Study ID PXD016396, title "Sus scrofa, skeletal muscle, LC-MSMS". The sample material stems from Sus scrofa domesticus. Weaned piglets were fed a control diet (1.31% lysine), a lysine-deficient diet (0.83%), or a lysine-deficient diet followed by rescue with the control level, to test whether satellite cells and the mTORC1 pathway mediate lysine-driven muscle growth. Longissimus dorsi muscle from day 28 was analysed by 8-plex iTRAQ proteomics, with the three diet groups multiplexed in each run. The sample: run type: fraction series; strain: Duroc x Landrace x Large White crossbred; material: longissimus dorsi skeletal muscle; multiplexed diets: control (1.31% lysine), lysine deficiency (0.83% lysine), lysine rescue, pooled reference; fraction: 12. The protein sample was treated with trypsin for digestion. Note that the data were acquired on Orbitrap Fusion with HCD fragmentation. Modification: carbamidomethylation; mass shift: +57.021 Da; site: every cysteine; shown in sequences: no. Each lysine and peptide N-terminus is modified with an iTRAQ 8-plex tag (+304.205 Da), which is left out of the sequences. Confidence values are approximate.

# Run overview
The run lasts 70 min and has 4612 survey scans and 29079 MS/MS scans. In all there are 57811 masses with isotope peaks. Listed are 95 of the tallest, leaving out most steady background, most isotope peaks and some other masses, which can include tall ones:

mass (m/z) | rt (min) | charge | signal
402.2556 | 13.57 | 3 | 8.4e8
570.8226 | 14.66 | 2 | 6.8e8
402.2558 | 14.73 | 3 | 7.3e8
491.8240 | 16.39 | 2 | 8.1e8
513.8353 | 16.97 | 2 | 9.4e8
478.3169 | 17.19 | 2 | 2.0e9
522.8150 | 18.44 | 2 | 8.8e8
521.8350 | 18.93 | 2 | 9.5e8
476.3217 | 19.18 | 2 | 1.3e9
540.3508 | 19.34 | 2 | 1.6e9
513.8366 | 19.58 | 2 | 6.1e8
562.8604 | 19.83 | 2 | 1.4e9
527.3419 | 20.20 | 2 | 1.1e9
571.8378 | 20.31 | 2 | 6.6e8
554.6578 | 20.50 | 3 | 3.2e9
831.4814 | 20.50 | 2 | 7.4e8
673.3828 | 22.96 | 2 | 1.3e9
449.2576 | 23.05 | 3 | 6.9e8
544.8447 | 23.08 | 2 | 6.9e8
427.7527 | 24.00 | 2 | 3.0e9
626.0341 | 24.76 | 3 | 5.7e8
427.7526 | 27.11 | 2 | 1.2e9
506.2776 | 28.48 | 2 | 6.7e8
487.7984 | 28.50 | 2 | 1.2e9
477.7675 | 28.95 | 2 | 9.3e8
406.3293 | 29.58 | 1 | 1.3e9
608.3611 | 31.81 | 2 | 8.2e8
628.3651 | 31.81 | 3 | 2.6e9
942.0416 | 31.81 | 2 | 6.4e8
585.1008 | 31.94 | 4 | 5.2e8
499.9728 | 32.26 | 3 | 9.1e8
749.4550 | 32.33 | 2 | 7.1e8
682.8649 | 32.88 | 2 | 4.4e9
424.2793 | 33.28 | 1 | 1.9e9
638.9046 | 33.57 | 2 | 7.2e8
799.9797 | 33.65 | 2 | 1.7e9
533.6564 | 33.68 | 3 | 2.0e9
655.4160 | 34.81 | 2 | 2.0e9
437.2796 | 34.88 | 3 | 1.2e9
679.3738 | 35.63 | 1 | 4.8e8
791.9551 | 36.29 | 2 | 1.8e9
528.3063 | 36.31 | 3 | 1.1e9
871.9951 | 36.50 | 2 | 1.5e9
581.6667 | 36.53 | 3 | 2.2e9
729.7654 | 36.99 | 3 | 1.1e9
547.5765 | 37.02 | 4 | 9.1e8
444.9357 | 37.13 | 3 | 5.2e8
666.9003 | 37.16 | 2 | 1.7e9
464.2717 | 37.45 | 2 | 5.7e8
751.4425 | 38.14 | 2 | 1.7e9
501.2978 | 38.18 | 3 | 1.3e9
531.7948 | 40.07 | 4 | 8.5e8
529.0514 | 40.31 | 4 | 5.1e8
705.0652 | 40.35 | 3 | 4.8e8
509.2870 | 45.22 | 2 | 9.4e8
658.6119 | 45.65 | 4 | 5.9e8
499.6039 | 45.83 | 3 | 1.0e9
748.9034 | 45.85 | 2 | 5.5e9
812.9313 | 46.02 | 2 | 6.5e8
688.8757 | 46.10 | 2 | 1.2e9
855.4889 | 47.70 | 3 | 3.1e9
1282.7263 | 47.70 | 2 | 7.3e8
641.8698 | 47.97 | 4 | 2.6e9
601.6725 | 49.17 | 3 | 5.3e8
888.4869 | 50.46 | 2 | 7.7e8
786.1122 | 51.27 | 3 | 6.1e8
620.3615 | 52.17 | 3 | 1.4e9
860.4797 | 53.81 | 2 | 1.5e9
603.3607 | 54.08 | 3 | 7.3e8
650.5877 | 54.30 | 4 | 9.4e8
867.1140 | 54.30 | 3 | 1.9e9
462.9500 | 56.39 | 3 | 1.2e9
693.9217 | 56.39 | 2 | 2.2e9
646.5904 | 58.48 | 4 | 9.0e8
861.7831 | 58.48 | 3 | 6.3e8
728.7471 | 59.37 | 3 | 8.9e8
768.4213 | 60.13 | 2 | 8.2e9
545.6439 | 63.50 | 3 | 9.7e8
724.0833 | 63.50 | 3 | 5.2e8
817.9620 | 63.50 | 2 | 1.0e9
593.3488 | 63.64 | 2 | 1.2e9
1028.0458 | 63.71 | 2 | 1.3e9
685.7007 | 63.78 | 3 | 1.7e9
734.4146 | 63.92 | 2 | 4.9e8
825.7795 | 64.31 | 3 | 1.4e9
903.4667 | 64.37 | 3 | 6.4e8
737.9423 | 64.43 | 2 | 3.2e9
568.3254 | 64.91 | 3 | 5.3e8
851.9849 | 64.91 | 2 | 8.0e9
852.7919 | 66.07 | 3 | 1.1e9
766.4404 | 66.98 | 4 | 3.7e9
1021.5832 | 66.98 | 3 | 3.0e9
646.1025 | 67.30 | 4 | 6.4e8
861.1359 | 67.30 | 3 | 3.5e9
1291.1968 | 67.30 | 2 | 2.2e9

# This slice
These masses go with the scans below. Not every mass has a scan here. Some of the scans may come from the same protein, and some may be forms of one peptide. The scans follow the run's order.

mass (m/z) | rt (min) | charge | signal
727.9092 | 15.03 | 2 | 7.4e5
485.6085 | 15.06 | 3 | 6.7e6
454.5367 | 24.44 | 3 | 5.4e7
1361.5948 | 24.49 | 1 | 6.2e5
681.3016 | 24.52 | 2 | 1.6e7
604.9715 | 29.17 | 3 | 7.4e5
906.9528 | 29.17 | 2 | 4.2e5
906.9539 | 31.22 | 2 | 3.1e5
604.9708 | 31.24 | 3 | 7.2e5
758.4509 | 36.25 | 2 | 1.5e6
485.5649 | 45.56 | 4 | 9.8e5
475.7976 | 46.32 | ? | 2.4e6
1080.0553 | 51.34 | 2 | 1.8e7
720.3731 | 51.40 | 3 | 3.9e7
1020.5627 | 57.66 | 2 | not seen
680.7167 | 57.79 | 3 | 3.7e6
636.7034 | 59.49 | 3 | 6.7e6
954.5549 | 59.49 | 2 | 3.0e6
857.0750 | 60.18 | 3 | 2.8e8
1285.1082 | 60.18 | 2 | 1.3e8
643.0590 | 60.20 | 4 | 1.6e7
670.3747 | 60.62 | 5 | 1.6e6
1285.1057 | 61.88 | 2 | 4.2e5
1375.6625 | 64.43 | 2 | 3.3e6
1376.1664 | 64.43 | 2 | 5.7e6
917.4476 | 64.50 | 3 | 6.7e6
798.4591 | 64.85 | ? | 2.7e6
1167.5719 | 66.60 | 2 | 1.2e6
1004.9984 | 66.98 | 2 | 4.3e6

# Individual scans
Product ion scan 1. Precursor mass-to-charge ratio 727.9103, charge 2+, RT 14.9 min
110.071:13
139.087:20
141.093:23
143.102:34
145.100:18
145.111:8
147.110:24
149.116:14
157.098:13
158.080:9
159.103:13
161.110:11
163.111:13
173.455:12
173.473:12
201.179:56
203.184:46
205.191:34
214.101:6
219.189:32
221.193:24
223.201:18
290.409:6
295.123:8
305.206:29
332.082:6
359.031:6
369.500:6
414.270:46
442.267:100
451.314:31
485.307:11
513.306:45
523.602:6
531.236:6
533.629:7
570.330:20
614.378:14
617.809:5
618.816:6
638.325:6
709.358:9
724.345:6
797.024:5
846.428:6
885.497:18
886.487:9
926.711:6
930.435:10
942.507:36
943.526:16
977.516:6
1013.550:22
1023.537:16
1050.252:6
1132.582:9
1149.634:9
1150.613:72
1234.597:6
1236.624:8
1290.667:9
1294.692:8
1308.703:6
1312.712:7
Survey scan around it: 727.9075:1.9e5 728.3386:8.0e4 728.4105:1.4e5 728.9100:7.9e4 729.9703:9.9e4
Top candidate: HAGPSSYK (0.95)
Source protein: Four and a half LIM domains protein 1 (fhl1C, Q9GL05)
Fragment matches:
110.071	imm H
414.270	a1
442.267	b1
451.314	y1
485.307	a2
513.306	b2
570.330	b3
614.378	y2
885.497	y5
942.507	y6
1013.550	y7

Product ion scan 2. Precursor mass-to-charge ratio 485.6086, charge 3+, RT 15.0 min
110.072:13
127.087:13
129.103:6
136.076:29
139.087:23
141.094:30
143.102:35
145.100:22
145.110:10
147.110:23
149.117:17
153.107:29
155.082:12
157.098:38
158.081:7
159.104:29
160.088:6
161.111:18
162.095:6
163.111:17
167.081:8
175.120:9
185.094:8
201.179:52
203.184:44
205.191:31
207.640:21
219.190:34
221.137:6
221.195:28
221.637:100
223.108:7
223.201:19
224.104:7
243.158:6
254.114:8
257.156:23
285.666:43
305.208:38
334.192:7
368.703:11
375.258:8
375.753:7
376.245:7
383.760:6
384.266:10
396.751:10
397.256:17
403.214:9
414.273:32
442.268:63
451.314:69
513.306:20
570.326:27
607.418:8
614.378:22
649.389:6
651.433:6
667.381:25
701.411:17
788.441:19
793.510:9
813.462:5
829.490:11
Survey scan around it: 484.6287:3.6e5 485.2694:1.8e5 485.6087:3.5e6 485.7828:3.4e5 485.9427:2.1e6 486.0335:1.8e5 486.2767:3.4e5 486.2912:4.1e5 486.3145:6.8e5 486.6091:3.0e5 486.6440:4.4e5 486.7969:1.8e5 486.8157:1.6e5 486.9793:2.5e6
The same neutral mass as scan 1, at another charge and at about the same time. Shared peaks include that scan's b1, b2, b3, y1 and y2.
Top candidate: HAGPSSYK (0.99)
Source protein: Four and a half LIM domains protein 1 (fhl1C, Q9GL05)
Fragment matches:
110.072	imm H
136.076	imm Y
221.637	b1++
257.156	b2++
285.666	b3++
305.208	cleaved tag
334.192	b4++
368.703	b5-H2O++
414.273	a1
442.268	b1
451.314	y1
513.306	b2
570.326	b3
614.378	y2
667.381	b4
701.411	y3
788.441	y4

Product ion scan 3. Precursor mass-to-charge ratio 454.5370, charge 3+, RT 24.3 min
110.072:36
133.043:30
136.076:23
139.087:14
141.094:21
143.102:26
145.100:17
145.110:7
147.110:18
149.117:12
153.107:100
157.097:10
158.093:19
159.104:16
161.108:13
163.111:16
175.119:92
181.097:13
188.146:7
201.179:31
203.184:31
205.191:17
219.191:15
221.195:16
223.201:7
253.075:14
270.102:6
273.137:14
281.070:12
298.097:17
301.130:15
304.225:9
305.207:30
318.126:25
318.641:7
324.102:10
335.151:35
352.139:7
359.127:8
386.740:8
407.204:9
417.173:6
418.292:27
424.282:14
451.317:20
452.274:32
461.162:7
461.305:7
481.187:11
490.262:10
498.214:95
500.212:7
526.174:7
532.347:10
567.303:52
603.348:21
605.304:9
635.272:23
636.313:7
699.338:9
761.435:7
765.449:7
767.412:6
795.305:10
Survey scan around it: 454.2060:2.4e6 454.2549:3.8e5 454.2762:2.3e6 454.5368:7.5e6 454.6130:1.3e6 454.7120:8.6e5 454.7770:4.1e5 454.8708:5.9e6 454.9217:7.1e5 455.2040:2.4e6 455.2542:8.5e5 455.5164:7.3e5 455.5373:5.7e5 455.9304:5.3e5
Top candidate: FDCHYCR (0.99)
Source protein: Four and a half LIM domains protein 1 (fhl1C, Q9GL05)
Fragment matches:
110.072	imm H
133.043	imm C(cam)
136.076	imm Y
158.093	y1-NH3
175.119	y1
318.126	y2-NH3
335.151	y2
424.282	a1
461.162	internal CHY
481.187	y3-NH3
498.214	y3
567.303	b2
635.272	y4
699.338	a3
795.305	y5

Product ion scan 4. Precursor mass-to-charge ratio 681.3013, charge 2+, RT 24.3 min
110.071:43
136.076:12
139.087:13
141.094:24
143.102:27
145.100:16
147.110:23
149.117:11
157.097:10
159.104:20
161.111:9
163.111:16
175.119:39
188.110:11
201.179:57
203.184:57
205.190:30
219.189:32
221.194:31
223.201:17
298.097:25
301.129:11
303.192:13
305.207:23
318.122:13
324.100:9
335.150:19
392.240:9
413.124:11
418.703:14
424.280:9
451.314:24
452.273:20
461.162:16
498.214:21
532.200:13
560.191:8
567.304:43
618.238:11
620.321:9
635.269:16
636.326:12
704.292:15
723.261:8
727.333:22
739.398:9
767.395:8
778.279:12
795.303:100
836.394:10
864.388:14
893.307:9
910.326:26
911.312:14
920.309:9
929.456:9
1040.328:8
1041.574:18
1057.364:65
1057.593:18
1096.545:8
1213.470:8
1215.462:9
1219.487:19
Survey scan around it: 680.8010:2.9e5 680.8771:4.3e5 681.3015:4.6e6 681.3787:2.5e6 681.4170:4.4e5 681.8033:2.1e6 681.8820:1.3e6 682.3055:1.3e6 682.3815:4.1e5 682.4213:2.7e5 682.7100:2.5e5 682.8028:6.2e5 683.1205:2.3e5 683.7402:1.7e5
Same neutral mass as scan 3, at another charge and at about the same time. The peaks in common include scan 3's b2, y1, y2, y3, y4 and y5.
Top candidate: FDCHYCR (0.99)
Source protein: Four and a half LIM domains protein 1 (fhl1C, Q9GL05)
Fragment matches:
110.071	imm H
136.076	imm Y
175.119	y1
318.122	y2-NH3
335.150	y2
413.124	internal DCH
424.280	a1
452.273	b1
461.162	internal CHY
498.214	y3
567.304	b2
618.238	y4-NH3
635.269	y4
727.333	b3
778.279	y5-NH3
795.303	y5
836.394	a4
864.388	b4
893.307	y6-NH3
910.326	y6

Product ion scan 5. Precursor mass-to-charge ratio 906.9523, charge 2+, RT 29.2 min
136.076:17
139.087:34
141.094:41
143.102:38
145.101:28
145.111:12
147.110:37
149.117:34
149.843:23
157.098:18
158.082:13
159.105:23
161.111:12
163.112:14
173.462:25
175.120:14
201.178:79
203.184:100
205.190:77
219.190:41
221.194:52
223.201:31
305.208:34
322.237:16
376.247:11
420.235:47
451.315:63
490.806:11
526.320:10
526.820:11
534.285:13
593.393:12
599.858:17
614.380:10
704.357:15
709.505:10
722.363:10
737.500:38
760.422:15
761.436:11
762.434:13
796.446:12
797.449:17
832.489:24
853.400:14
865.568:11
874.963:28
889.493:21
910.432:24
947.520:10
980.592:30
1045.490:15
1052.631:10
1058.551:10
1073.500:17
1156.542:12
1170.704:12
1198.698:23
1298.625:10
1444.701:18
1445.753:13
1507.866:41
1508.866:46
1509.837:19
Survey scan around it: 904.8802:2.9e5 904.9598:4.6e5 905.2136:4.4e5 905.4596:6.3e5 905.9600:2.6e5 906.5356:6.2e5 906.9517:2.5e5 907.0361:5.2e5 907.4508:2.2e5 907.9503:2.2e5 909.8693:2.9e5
Top candidate: DNSTMGYM[Oxidation]AAK (0.90)
Source protein: Heat shock protein HSP 90-alpha (HSP90AA1, O02705)
Fragment matches:
136.076	imm Y
420.235	b1
451.315	y1
534.285	b2
593.393	y3
704.357	b4-H2O
722.363	b4
853.400	b5
874.963	prec-CH4SO++
910.432	b6
1045.490	a7
1073.500	b7

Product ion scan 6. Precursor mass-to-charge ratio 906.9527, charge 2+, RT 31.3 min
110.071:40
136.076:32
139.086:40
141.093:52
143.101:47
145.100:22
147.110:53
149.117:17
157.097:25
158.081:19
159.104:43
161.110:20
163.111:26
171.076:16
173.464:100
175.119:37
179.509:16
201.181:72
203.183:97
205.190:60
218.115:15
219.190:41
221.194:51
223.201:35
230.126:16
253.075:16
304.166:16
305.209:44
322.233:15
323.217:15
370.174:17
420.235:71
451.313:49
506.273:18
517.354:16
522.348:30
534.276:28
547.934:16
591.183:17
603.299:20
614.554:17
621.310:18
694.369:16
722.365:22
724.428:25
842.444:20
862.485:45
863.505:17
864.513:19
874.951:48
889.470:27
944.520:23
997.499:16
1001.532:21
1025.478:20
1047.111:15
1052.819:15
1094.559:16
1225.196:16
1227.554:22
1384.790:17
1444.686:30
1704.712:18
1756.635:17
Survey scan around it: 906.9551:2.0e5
The same precursor as scan 5, but 2 min later. A modification may sit on another residue here, which would move the fragments between the two sites. The peaks in common include that scan's b1, b2, b4 and y1.
Top candidate: DNSTM[Oxidation]GYMAAK (0.99)
Source protein: Heat shock protein HSP 90-alpha (HSP90AA1, O02705)
Fragment matches:
136.076	imm Y
305.209	cleaved tag
420.235	b1
451.313	y1
522.348	y2
534.276	b2
603.299	b3-H2O
621.310	b3
722.365	b4
724.428	y4
874.951	prec-CH4SO++
944.520	y6
1025.478	b7-CH4SO
1227.554	b9-CH4SO

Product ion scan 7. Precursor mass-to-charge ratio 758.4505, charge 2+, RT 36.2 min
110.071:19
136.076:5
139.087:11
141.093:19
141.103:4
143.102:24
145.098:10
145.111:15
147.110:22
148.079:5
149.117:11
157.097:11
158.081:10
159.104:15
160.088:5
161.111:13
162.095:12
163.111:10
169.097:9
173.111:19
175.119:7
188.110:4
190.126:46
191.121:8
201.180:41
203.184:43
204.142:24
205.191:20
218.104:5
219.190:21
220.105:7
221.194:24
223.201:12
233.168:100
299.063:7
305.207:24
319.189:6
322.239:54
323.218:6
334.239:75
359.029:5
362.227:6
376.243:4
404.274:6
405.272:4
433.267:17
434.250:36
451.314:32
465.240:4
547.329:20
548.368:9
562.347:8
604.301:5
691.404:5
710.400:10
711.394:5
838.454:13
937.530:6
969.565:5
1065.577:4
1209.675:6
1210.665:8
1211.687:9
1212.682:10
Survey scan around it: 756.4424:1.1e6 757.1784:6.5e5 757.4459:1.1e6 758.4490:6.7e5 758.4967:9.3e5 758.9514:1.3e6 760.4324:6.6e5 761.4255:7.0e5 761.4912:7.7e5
Top candidate: EIYQVQK (0.90)
Source protein: LRR binding FLII interacting protein 1 (LRRFIP1, A0A5G2QS97)
Fragment matches:
136.076	imm Y
434.250	b1
451.314	y1
547.329	b2
562.347	y2-NH3
710.400	b3
838.454	b4
937.530	b5
969.565	y5
1065.577	b6

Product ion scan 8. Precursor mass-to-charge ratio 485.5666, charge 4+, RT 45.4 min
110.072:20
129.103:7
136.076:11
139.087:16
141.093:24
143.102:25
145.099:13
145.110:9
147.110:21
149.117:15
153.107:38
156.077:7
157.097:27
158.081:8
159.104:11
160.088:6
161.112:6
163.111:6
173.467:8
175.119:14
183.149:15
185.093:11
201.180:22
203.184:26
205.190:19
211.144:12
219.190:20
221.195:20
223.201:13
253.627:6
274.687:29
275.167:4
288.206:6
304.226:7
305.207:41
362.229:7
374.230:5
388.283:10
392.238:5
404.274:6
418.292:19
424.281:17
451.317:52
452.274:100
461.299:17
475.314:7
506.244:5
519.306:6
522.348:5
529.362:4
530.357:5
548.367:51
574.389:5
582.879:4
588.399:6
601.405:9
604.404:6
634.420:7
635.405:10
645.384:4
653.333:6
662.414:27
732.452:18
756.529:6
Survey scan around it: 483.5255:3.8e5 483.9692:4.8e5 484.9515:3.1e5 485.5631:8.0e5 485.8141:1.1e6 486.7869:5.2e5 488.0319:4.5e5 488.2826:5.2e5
Top candidate: FPLLKPSPK (0.99)
Source protein: Isoleucine--tRNA ligase, mitochondrial (IARS2, A0A0B8RZH4)
Fragment matches:
274.687	y2++
424.281	a1
451.317	y1
452.274	b1
530.357	y2-H2O
548.367	y2
582.879	y5++
604.404	b5++
634.420	a3
635.405	y3
662.414	b3
732.452	y4
756.529	internal PLLK

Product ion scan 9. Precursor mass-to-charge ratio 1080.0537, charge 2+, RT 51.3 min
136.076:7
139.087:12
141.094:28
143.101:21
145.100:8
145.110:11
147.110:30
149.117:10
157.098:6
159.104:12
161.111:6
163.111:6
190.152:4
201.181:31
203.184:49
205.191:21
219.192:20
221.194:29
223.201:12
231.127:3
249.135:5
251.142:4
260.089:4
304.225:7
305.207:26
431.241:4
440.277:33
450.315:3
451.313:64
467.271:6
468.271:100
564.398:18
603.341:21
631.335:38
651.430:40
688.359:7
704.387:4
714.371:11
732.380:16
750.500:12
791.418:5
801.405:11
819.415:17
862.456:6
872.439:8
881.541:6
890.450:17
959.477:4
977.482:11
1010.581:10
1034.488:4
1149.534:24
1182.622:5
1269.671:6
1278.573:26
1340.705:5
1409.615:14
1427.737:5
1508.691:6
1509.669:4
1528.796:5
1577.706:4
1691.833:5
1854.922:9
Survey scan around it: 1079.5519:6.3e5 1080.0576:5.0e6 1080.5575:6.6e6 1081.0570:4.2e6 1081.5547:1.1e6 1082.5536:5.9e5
Top candidate: YYTSASGDEMVSLK (0.99)
Source protein: Heat shock protein HSP 90-alpha (HSP90AA1, O02705)
Fragment matches:
136.076	imm Y
440.277	a1
451.313	y1
468.271	b1
564.398	y2
603.341	a2
631.335	b2
651.430	y3
704.387	a3
714.371	y11++
732.380	b3
750.500	y4
791.418	a4
801.405	b4-H2O
819.415	b4
862.456	a5
872.439	b5-H2O
881.541	y5
890.450	b5
959.477	b6-H2O
977.482	b6
1010.581	y6
1149.534	b8
1182.622	y8
1269.671	y9
1278.573	b9
1340.705	y10
1409.615	b10
1427.737	y11
1508.691	b11
1528.796	y12
1577.706	b12-H2O
1691.833	y13

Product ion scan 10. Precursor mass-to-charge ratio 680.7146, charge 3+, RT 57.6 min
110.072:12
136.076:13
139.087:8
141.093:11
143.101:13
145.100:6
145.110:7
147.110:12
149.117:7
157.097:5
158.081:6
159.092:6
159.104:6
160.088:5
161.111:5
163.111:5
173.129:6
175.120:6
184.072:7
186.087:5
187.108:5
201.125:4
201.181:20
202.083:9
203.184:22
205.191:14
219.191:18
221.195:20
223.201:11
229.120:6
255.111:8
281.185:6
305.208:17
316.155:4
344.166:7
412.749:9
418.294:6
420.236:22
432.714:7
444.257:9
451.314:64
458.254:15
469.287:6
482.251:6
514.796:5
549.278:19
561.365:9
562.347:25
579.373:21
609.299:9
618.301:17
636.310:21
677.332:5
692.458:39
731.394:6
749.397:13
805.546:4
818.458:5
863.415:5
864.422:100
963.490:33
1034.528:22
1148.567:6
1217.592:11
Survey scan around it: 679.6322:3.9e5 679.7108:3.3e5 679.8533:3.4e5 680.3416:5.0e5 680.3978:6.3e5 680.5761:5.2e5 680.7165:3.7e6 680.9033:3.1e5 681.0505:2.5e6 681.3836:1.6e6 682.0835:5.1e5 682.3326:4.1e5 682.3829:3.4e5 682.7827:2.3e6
Top candidate: DESLDVANSILQK (0.99)
Source protein: 5'-nucleotidase (NT5C3A, A0A8D1KHS5)
Fragment matches:
184.072	internal NS-H2O
186.087	internal AN
202.083	internal NS
420.236	b1
451.314	y1
549.278	b2
561.365	y2-H2O
562.347	y2-NH3
579.373	y2
618.301	b3-H2O
636.310	b3
692.458	y3
749.397	b4
805.546	y4
864.422	b5
963.490	b6
1034.528	b7
1148.567	b8
1217.592	b9-H2O

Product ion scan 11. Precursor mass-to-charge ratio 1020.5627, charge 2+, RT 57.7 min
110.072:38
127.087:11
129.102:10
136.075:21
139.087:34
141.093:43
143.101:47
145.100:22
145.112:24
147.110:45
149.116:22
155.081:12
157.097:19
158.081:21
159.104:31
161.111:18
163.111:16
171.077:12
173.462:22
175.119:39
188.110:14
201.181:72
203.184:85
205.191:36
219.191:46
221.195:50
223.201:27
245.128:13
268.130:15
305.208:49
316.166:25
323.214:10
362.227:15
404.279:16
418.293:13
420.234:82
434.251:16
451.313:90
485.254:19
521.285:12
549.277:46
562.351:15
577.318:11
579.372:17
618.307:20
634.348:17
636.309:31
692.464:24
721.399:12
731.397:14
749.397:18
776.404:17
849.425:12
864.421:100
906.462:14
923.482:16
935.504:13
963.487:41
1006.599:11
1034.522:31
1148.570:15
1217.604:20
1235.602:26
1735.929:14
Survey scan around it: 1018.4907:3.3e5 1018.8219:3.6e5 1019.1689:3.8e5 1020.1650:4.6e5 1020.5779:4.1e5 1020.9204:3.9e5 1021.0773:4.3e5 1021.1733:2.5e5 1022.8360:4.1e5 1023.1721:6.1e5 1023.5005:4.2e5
The same neutral mass as scan 10, in a different charge state and at about the same time. The peaks in common include that scan's b4, b5, b6, b7, b8, y1, y2 and y3.
Top candidate: DESLDVANSILQK (0.90)
Source protein: 5'-nucleotidase (NT5C3A, A0A8D1KHS5)
Fragment matches:
305.208	cleaved tag
420.234	b1
451.313	y1
521.285	a2
549.277	b2
562.351	y2-NH3
579.372	y2
618.307	b3-H2O
636.309	b3
692.464	y3
721.399	a4
731.397	b4-H2O
749.397	b4
864.421	b5
963.487	b6
1006.599	y6
1034.522	b7
1148.570	b8
1217.604	b9-H2O
1235.602	b9

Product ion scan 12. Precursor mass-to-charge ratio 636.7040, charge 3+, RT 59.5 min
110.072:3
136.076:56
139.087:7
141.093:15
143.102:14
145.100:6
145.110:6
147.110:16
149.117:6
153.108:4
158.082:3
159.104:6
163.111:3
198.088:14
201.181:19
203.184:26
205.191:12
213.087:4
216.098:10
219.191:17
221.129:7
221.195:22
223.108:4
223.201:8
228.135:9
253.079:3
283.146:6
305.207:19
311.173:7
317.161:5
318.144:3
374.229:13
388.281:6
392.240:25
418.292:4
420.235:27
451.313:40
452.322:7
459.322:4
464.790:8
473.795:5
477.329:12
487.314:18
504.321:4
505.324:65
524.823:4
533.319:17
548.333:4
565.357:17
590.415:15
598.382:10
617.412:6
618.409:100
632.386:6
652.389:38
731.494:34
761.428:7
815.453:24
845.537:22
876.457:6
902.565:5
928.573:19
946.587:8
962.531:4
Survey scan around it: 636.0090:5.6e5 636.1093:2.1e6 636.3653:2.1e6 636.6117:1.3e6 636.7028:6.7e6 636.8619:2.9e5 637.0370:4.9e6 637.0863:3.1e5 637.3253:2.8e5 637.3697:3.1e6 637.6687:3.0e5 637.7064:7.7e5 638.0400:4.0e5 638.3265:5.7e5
Top candidate: SLIINTFYSNK (0.99)
Source protein: Heat shock protein HSP 90-alpha (HSP90AA1, O02705)
Fragment matches:
136.076	imm Y
198.088	internal NT-H2O
216.098	internal NT
228.135	internal IN
392.240	b1
451.313	y1
477.329	a2
487.314	b2-H2O
505.324	b2
548.333	y2-NH3
565.357	y2
590.415	a3
618.409	b3
652.389	y3
731.494	b4
815.453	y4
845.537	b5
928.573	b6-H2O
946.587	b6
962.531	y5

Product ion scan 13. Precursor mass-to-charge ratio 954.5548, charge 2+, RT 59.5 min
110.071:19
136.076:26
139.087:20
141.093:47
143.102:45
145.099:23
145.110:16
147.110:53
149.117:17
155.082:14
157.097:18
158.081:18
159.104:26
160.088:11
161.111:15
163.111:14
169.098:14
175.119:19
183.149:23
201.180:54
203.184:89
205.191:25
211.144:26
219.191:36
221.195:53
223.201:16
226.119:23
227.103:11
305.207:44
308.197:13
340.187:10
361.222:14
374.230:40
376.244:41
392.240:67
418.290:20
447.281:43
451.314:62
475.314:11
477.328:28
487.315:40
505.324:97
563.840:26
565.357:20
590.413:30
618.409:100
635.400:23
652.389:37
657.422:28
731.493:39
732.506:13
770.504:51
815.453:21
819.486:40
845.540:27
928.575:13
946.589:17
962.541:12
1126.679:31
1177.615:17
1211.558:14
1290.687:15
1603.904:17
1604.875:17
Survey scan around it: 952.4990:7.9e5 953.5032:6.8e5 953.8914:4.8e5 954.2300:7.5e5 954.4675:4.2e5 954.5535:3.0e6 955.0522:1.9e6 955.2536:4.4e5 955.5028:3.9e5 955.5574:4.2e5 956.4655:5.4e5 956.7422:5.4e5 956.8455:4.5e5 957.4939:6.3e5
Same neutral mass as scan 12, in a different charge state and at about the same time. Recurring here: scan 12's b3, b4, b5, b6, y1, y2, y3 and y4.
Top candidate: SLIINTFYSNK (0.99)
Source protein: Heat shock protein HSP 90-alpha (HSP90AA1, O02705)
Fragment matches:
136.076	imm Y
392.240	b1
451.314	y1
477.328	a2
487.315	b2-H2O
505.324	b2
565.357	y2
590.413	a3
618.409	b3
652.389	y3
731.493	b4
815.453	y4
845.540	b5
928.575	b6-H2O
946.589	b6
1177.615	y7
1290.687	y8

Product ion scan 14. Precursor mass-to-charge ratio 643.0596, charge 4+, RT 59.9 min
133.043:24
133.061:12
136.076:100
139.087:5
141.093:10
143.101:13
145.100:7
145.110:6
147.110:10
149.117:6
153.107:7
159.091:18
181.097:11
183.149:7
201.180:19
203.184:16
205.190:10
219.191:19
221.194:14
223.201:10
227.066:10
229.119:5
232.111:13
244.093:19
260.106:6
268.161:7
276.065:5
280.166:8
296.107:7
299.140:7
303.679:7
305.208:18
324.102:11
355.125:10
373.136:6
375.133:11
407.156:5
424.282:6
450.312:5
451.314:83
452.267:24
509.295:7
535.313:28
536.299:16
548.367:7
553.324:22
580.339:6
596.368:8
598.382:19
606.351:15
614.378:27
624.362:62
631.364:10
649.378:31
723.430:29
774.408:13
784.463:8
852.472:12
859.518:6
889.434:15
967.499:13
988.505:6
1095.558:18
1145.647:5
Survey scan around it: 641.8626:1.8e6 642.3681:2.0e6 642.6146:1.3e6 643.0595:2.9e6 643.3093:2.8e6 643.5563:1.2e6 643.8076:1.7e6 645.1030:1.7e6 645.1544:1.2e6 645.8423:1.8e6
Top candidate: FTAVEDQYYCVDCYK (0.99)
Source protein: Four and a half LIM domains protein 1 (fhl1C, Q9GL05)
Fragment matches:
133.043	imm C(cam)
136.076	imm Y
229.119	internal VE
232.111	internal CV-CO
244.093	internal DQ
260.106	internal CV
276.065	internal DC
296.107	internal YC-CO
324.102	internal YC
355.125	internal EDQ-H2O
373.136	internal EDQ
375.133	internal CVD
407.156	internal DQY
424.282	a1
451.314	y1
535.313	b2-H2O
553.324	b2
596.368	a3
606.351	b3-H2O
614.378	y2
624.362	b3
723.430	b4
774.408	y3
852.472	b5
889.434	y4
967.499	b6
988.505	y5
1095.558	b7

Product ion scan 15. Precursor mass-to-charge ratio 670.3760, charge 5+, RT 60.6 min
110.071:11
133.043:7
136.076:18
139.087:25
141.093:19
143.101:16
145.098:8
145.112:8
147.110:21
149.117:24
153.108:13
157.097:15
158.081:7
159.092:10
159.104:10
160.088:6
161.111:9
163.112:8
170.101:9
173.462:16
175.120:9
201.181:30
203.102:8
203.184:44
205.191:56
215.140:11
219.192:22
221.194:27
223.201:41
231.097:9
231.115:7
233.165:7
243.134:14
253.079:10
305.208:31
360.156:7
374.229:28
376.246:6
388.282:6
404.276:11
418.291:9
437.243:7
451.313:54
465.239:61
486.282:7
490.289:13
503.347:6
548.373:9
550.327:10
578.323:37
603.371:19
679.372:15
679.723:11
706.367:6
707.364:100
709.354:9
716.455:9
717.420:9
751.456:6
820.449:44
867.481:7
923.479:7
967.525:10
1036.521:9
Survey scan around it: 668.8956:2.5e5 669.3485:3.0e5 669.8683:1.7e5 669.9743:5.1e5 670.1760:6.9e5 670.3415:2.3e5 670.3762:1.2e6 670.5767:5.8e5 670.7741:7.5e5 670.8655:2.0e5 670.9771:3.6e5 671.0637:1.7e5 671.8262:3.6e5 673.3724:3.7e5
Top candidate: CLELFTELAEDKENYKK as its M+1 isotope (0.95)
Source protein: Heat shock protein HSP 90-alpha (HSP90AA1, O02705)
Fragment matches:
133.043	imm C(cam)
136.076	imm Y
305.208	cleaved tag
437.243	a1
451.313	y1
465.239	b1
550.327	a2
578.323	b2
679.372	a3
679.723	y9+++
707.364	b3
717.420	y10+++
820.449	b4
967.525	b5

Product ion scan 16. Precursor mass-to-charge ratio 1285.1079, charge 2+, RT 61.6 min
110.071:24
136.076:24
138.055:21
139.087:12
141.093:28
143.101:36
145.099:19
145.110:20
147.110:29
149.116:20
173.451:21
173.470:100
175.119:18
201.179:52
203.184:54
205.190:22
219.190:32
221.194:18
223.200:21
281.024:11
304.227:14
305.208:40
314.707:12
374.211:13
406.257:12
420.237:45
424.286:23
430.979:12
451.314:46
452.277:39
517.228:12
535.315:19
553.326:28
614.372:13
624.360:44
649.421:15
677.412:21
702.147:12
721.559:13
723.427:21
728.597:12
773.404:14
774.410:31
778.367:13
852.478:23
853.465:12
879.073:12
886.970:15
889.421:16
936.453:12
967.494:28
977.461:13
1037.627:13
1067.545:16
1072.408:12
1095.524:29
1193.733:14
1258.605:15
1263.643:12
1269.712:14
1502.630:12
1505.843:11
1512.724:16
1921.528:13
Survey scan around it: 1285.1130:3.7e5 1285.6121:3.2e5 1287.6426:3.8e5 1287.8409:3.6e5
The same neutral mass as scan 14, at another charge, but 2 min later. Shared peaks include scan 14's b3, b4, b5, b6, y1, y2, y3 and y4.
Top candidate: FTAVEDQYYCVDCYK (0.99)
Source protein: Four and a half LIM domains protein 1 (fhl1C, Q9GL05)
Fragment matches:
136.076	imm Y
305.208	cleaved tag
424.286	a1
451.314	y1
452.277	b1
535.315	b2-H2O
553.326	b2
614.372	y2
624.360	b3
723.427	b4
774.410	y3
852.478	b5
889.421	y4
967.494	b6
1258.605	b8

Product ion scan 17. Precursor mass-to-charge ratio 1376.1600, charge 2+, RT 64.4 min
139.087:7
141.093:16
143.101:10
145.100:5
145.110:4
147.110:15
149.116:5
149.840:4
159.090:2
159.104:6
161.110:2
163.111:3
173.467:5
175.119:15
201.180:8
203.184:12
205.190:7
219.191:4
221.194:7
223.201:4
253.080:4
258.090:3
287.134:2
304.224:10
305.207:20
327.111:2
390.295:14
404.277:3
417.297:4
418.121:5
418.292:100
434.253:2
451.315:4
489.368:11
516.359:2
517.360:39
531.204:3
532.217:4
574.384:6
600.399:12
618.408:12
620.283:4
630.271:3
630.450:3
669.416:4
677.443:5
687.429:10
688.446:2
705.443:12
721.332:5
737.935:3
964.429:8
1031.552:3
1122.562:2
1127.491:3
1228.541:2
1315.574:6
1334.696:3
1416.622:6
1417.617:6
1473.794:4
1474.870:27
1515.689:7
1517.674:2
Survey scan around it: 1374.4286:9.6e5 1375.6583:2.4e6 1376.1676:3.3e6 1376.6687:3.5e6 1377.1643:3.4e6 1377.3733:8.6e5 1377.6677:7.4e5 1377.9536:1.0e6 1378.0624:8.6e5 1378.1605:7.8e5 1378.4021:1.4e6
Top candidate: LVTSPCCIVTSTYGWTANMER as its M+1 isotope (0.99)
Source protein: Heat shock protein HSP 90-alpha (HSP90AA1, O02705)
Fragment matches:
159.090	imm W
175.119	y1
258.090	internal PC
287.134	y2-NH3
390.295	a1
418.121	internal PCC
418.292	b1
489.368	a2
517.360	b2
531.204	internal PCCI
532.217	y4-NH3
600.399	b3-H2O
618.408	b3
620.283	y5
630.271	internal PCCIV
687.429	b4-H2O
705.443	b4
721.332	y6
964.429	y8
1122.562	b7
1127.491	y9
1228.541	y10
1315.574	y11
1334.696	b9
1416.622	y12
1417.617	y12 M+1
1515.689	y13

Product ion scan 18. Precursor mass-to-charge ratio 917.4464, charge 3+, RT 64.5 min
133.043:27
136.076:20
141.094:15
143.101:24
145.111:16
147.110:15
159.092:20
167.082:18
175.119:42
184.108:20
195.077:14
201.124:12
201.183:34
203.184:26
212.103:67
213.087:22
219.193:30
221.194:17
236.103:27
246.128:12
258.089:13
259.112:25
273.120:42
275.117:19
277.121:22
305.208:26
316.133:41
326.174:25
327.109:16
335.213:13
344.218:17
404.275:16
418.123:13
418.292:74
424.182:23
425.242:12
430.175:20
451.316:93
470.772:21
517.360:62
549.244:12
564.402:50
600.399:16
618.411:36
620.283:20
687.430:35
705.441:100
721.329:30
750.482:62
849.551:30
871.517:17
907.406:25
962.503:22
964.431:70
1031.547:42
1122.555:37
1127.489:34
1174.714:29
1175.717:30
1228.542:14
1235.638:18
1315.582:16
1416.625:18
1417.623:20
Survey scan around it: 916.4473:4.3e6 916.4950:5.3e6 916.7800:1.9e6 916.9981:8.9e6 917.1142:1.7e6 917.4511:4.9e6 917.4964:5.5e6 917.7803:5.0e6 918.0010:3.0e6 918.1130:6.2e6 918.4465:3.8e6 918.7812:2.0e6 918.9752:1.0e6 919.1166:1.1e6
Top candidate: LVTSPCCIVTSTYGWTANMER (0.99)
Source protein: Heat shock protein HSP 90-alpha (HSP90AA1, O02705)
Fragment matches:
133.043	imm C(cam)
136.076	imm Y
159.092	imm W
175.119	y1
418.123	internal PCC
418.292	b1
517.360	b2
549.244	y4
600.399	b3-H2O
618.411	b3
620.283	y5
687.430	b4-H2O
705.441	b4
721.329	y6
907.406	y7
964.431	y8
1122.555	b7
1127.489	y9
1228.542	y10
1235.638	b8
1315.582	y11
1416.625	y12
1417.623	y12 M+1

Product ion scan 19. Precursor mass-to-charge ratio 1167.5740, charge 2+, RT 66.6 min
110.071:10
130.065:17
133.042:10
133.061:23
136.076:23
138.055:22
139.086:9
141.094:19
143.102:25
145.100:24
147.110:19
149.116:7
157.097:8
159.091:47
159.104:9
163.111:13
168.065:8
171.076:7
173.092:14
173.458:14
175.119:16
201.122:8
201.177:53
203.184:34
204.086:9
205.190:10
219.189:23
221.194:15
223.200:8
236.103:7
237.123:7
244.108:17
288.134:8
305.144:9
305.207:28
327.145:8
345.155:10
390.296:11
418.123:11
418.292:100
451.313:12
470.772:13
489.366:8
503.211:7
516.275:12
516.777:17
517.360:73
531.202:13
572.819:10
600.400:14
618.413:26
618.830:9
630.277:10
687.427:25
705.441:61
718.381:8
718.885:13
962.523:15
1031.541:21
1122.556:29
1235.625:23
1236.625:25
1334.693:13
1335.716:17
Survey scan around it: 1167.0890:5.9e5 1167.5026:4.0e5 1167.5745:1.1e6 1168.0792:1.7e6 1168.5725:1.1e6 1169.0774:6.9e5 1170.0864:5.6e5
Relative to scan 18, this peptide measures about 416.18 Da lighter. Recurring here: that scan's b1, b2, b3, b4, b7 and b8. Moved by the same mass: scan 18's y4 to 133.061 (y1 here), y6 to 305.144 (y3 here).
Top candidate: LVTSPCCIVTSTYGWTAN (0.99)
Source protein: Heat shock protein HSP 90-alpha (HSP90AA1, O02705)
Fragment matches:
133.042	imm C(cam)
133.061	y1
136.076	imm Y
159.091	imm W
173.092	internal TA
201.122	internal VT
244.108	internal GW
288.134	internal WT
305.144	y3
327.145	internal GWT-H2O
345.155	internal GWT
390.296	a1
418.123	internal PCC
418.292	b1
489.366	a2
517.360	b2
531.202	internal PCCI
600.400	b3-H2O
618.413	b3
687.427	b4-H2O
705.441	b4
962.523	b6
1122.556	b7
1235.625	b8
1236.625	b8 M+1
1334.693	b9

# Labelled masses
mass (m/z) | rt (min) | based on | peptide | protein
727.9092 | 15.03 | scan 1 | HAGPSSYK | fhl1C
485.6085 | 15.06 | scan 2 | HAGPSSYK | fhl1C
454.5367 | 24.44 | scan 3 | FDCHYCR | fhl1C
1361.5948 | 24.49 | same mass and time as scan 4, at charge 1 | FDCHYCR | fhl1C
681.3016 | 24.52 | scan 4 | FDCHYCR | fhl1C
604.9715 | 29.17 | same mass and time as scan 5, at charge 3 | DNSTMGYM[Oxidation]AAK | HSP90AA1
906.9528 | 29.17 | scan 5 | DNSTMGYM[Oxidation]AAK | HSP90AA1
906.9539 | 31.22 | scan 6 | DNSTM[Oxidation]GYMAAK | HSP90AA1
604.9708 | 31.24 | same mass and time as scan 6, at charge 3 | DNSTM[Oxidation]GYMAAK | HSP90AA1
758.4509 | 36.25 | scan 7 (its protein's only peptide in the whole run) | EIYQVQK | LRRFIP1 (rests on one peptide)
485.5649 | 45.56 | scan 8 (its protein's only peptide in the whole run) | FPLLKPSPK | IARS2 (rests on one peptide)
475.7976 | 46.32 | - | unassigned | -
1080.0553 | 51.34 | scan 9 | YYTSASGDEMVSLK | HSP90AA1
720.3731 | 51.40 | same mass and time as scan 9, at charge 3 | YYTSASGDEMVSLK | HSP90AA1
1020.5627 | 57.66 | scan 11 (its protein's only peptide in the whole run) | DESLDVANSILQK | NT5C3A (rests on one peptide)
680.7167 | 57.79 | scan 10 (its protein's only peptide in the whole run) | DESLDVANSILQK | NT5C3A (rests on one peptide)
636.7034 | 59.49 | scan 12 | SLIINTFYSNK | HSP90AA1
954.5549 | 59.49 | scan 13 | SLIINTFYSNK | HSP90AA1
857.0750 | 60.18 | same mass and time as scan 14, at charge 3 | FTAVEDQYYCVDCYK | fhl1C
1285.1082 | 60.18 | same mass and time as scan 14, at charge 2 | FTAVEDQYYCVDCYK | fhl1C
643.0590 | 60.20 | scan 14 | FTAVEDQYYCVDCYK | fhl1C
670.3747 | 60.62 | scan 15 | CLELFTELAEDKENYKK as its M+1 isotope | HSP90AA1
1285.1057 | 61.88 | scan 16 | FTAVEDQYYCVDCYK | fhl1C
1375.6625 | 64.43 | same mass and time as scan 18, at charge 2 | LVTSPCCIVTSTYGWTANMER | HSP90AA1
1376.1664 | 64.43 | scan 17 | LVTSPCCIVTSTYGWTANMER as its M+1 isotope | HSP90AA1
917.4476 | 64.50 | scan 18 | LVTSPCCIVTSTYGWTANMER | HSP90AA1
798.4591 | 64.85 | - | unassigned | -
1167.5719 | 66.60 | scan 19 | LVTSPCCIVTSTYGWTAN | HSP90AA1
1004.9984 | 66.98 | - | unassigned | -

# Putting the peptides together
- Scans 1, 2, 3, 4, 14 and 16: 3 peptides of Four and a half LIM domains protein 1 (fhl1C, Q9GL05). These scans cover residues 6-13, 21-27 and 216-230 of its 339 residues.
- Scans 5, 6, 9, 12, 13, 15, 17, 18 and 19: 6 peptides of Heat shock protein HSP 90-alpha (HSP90AA1, O02705). These scans cover residues 31-41, 421-437, 466-479, 593-613 and 622-632 of its 733 residues.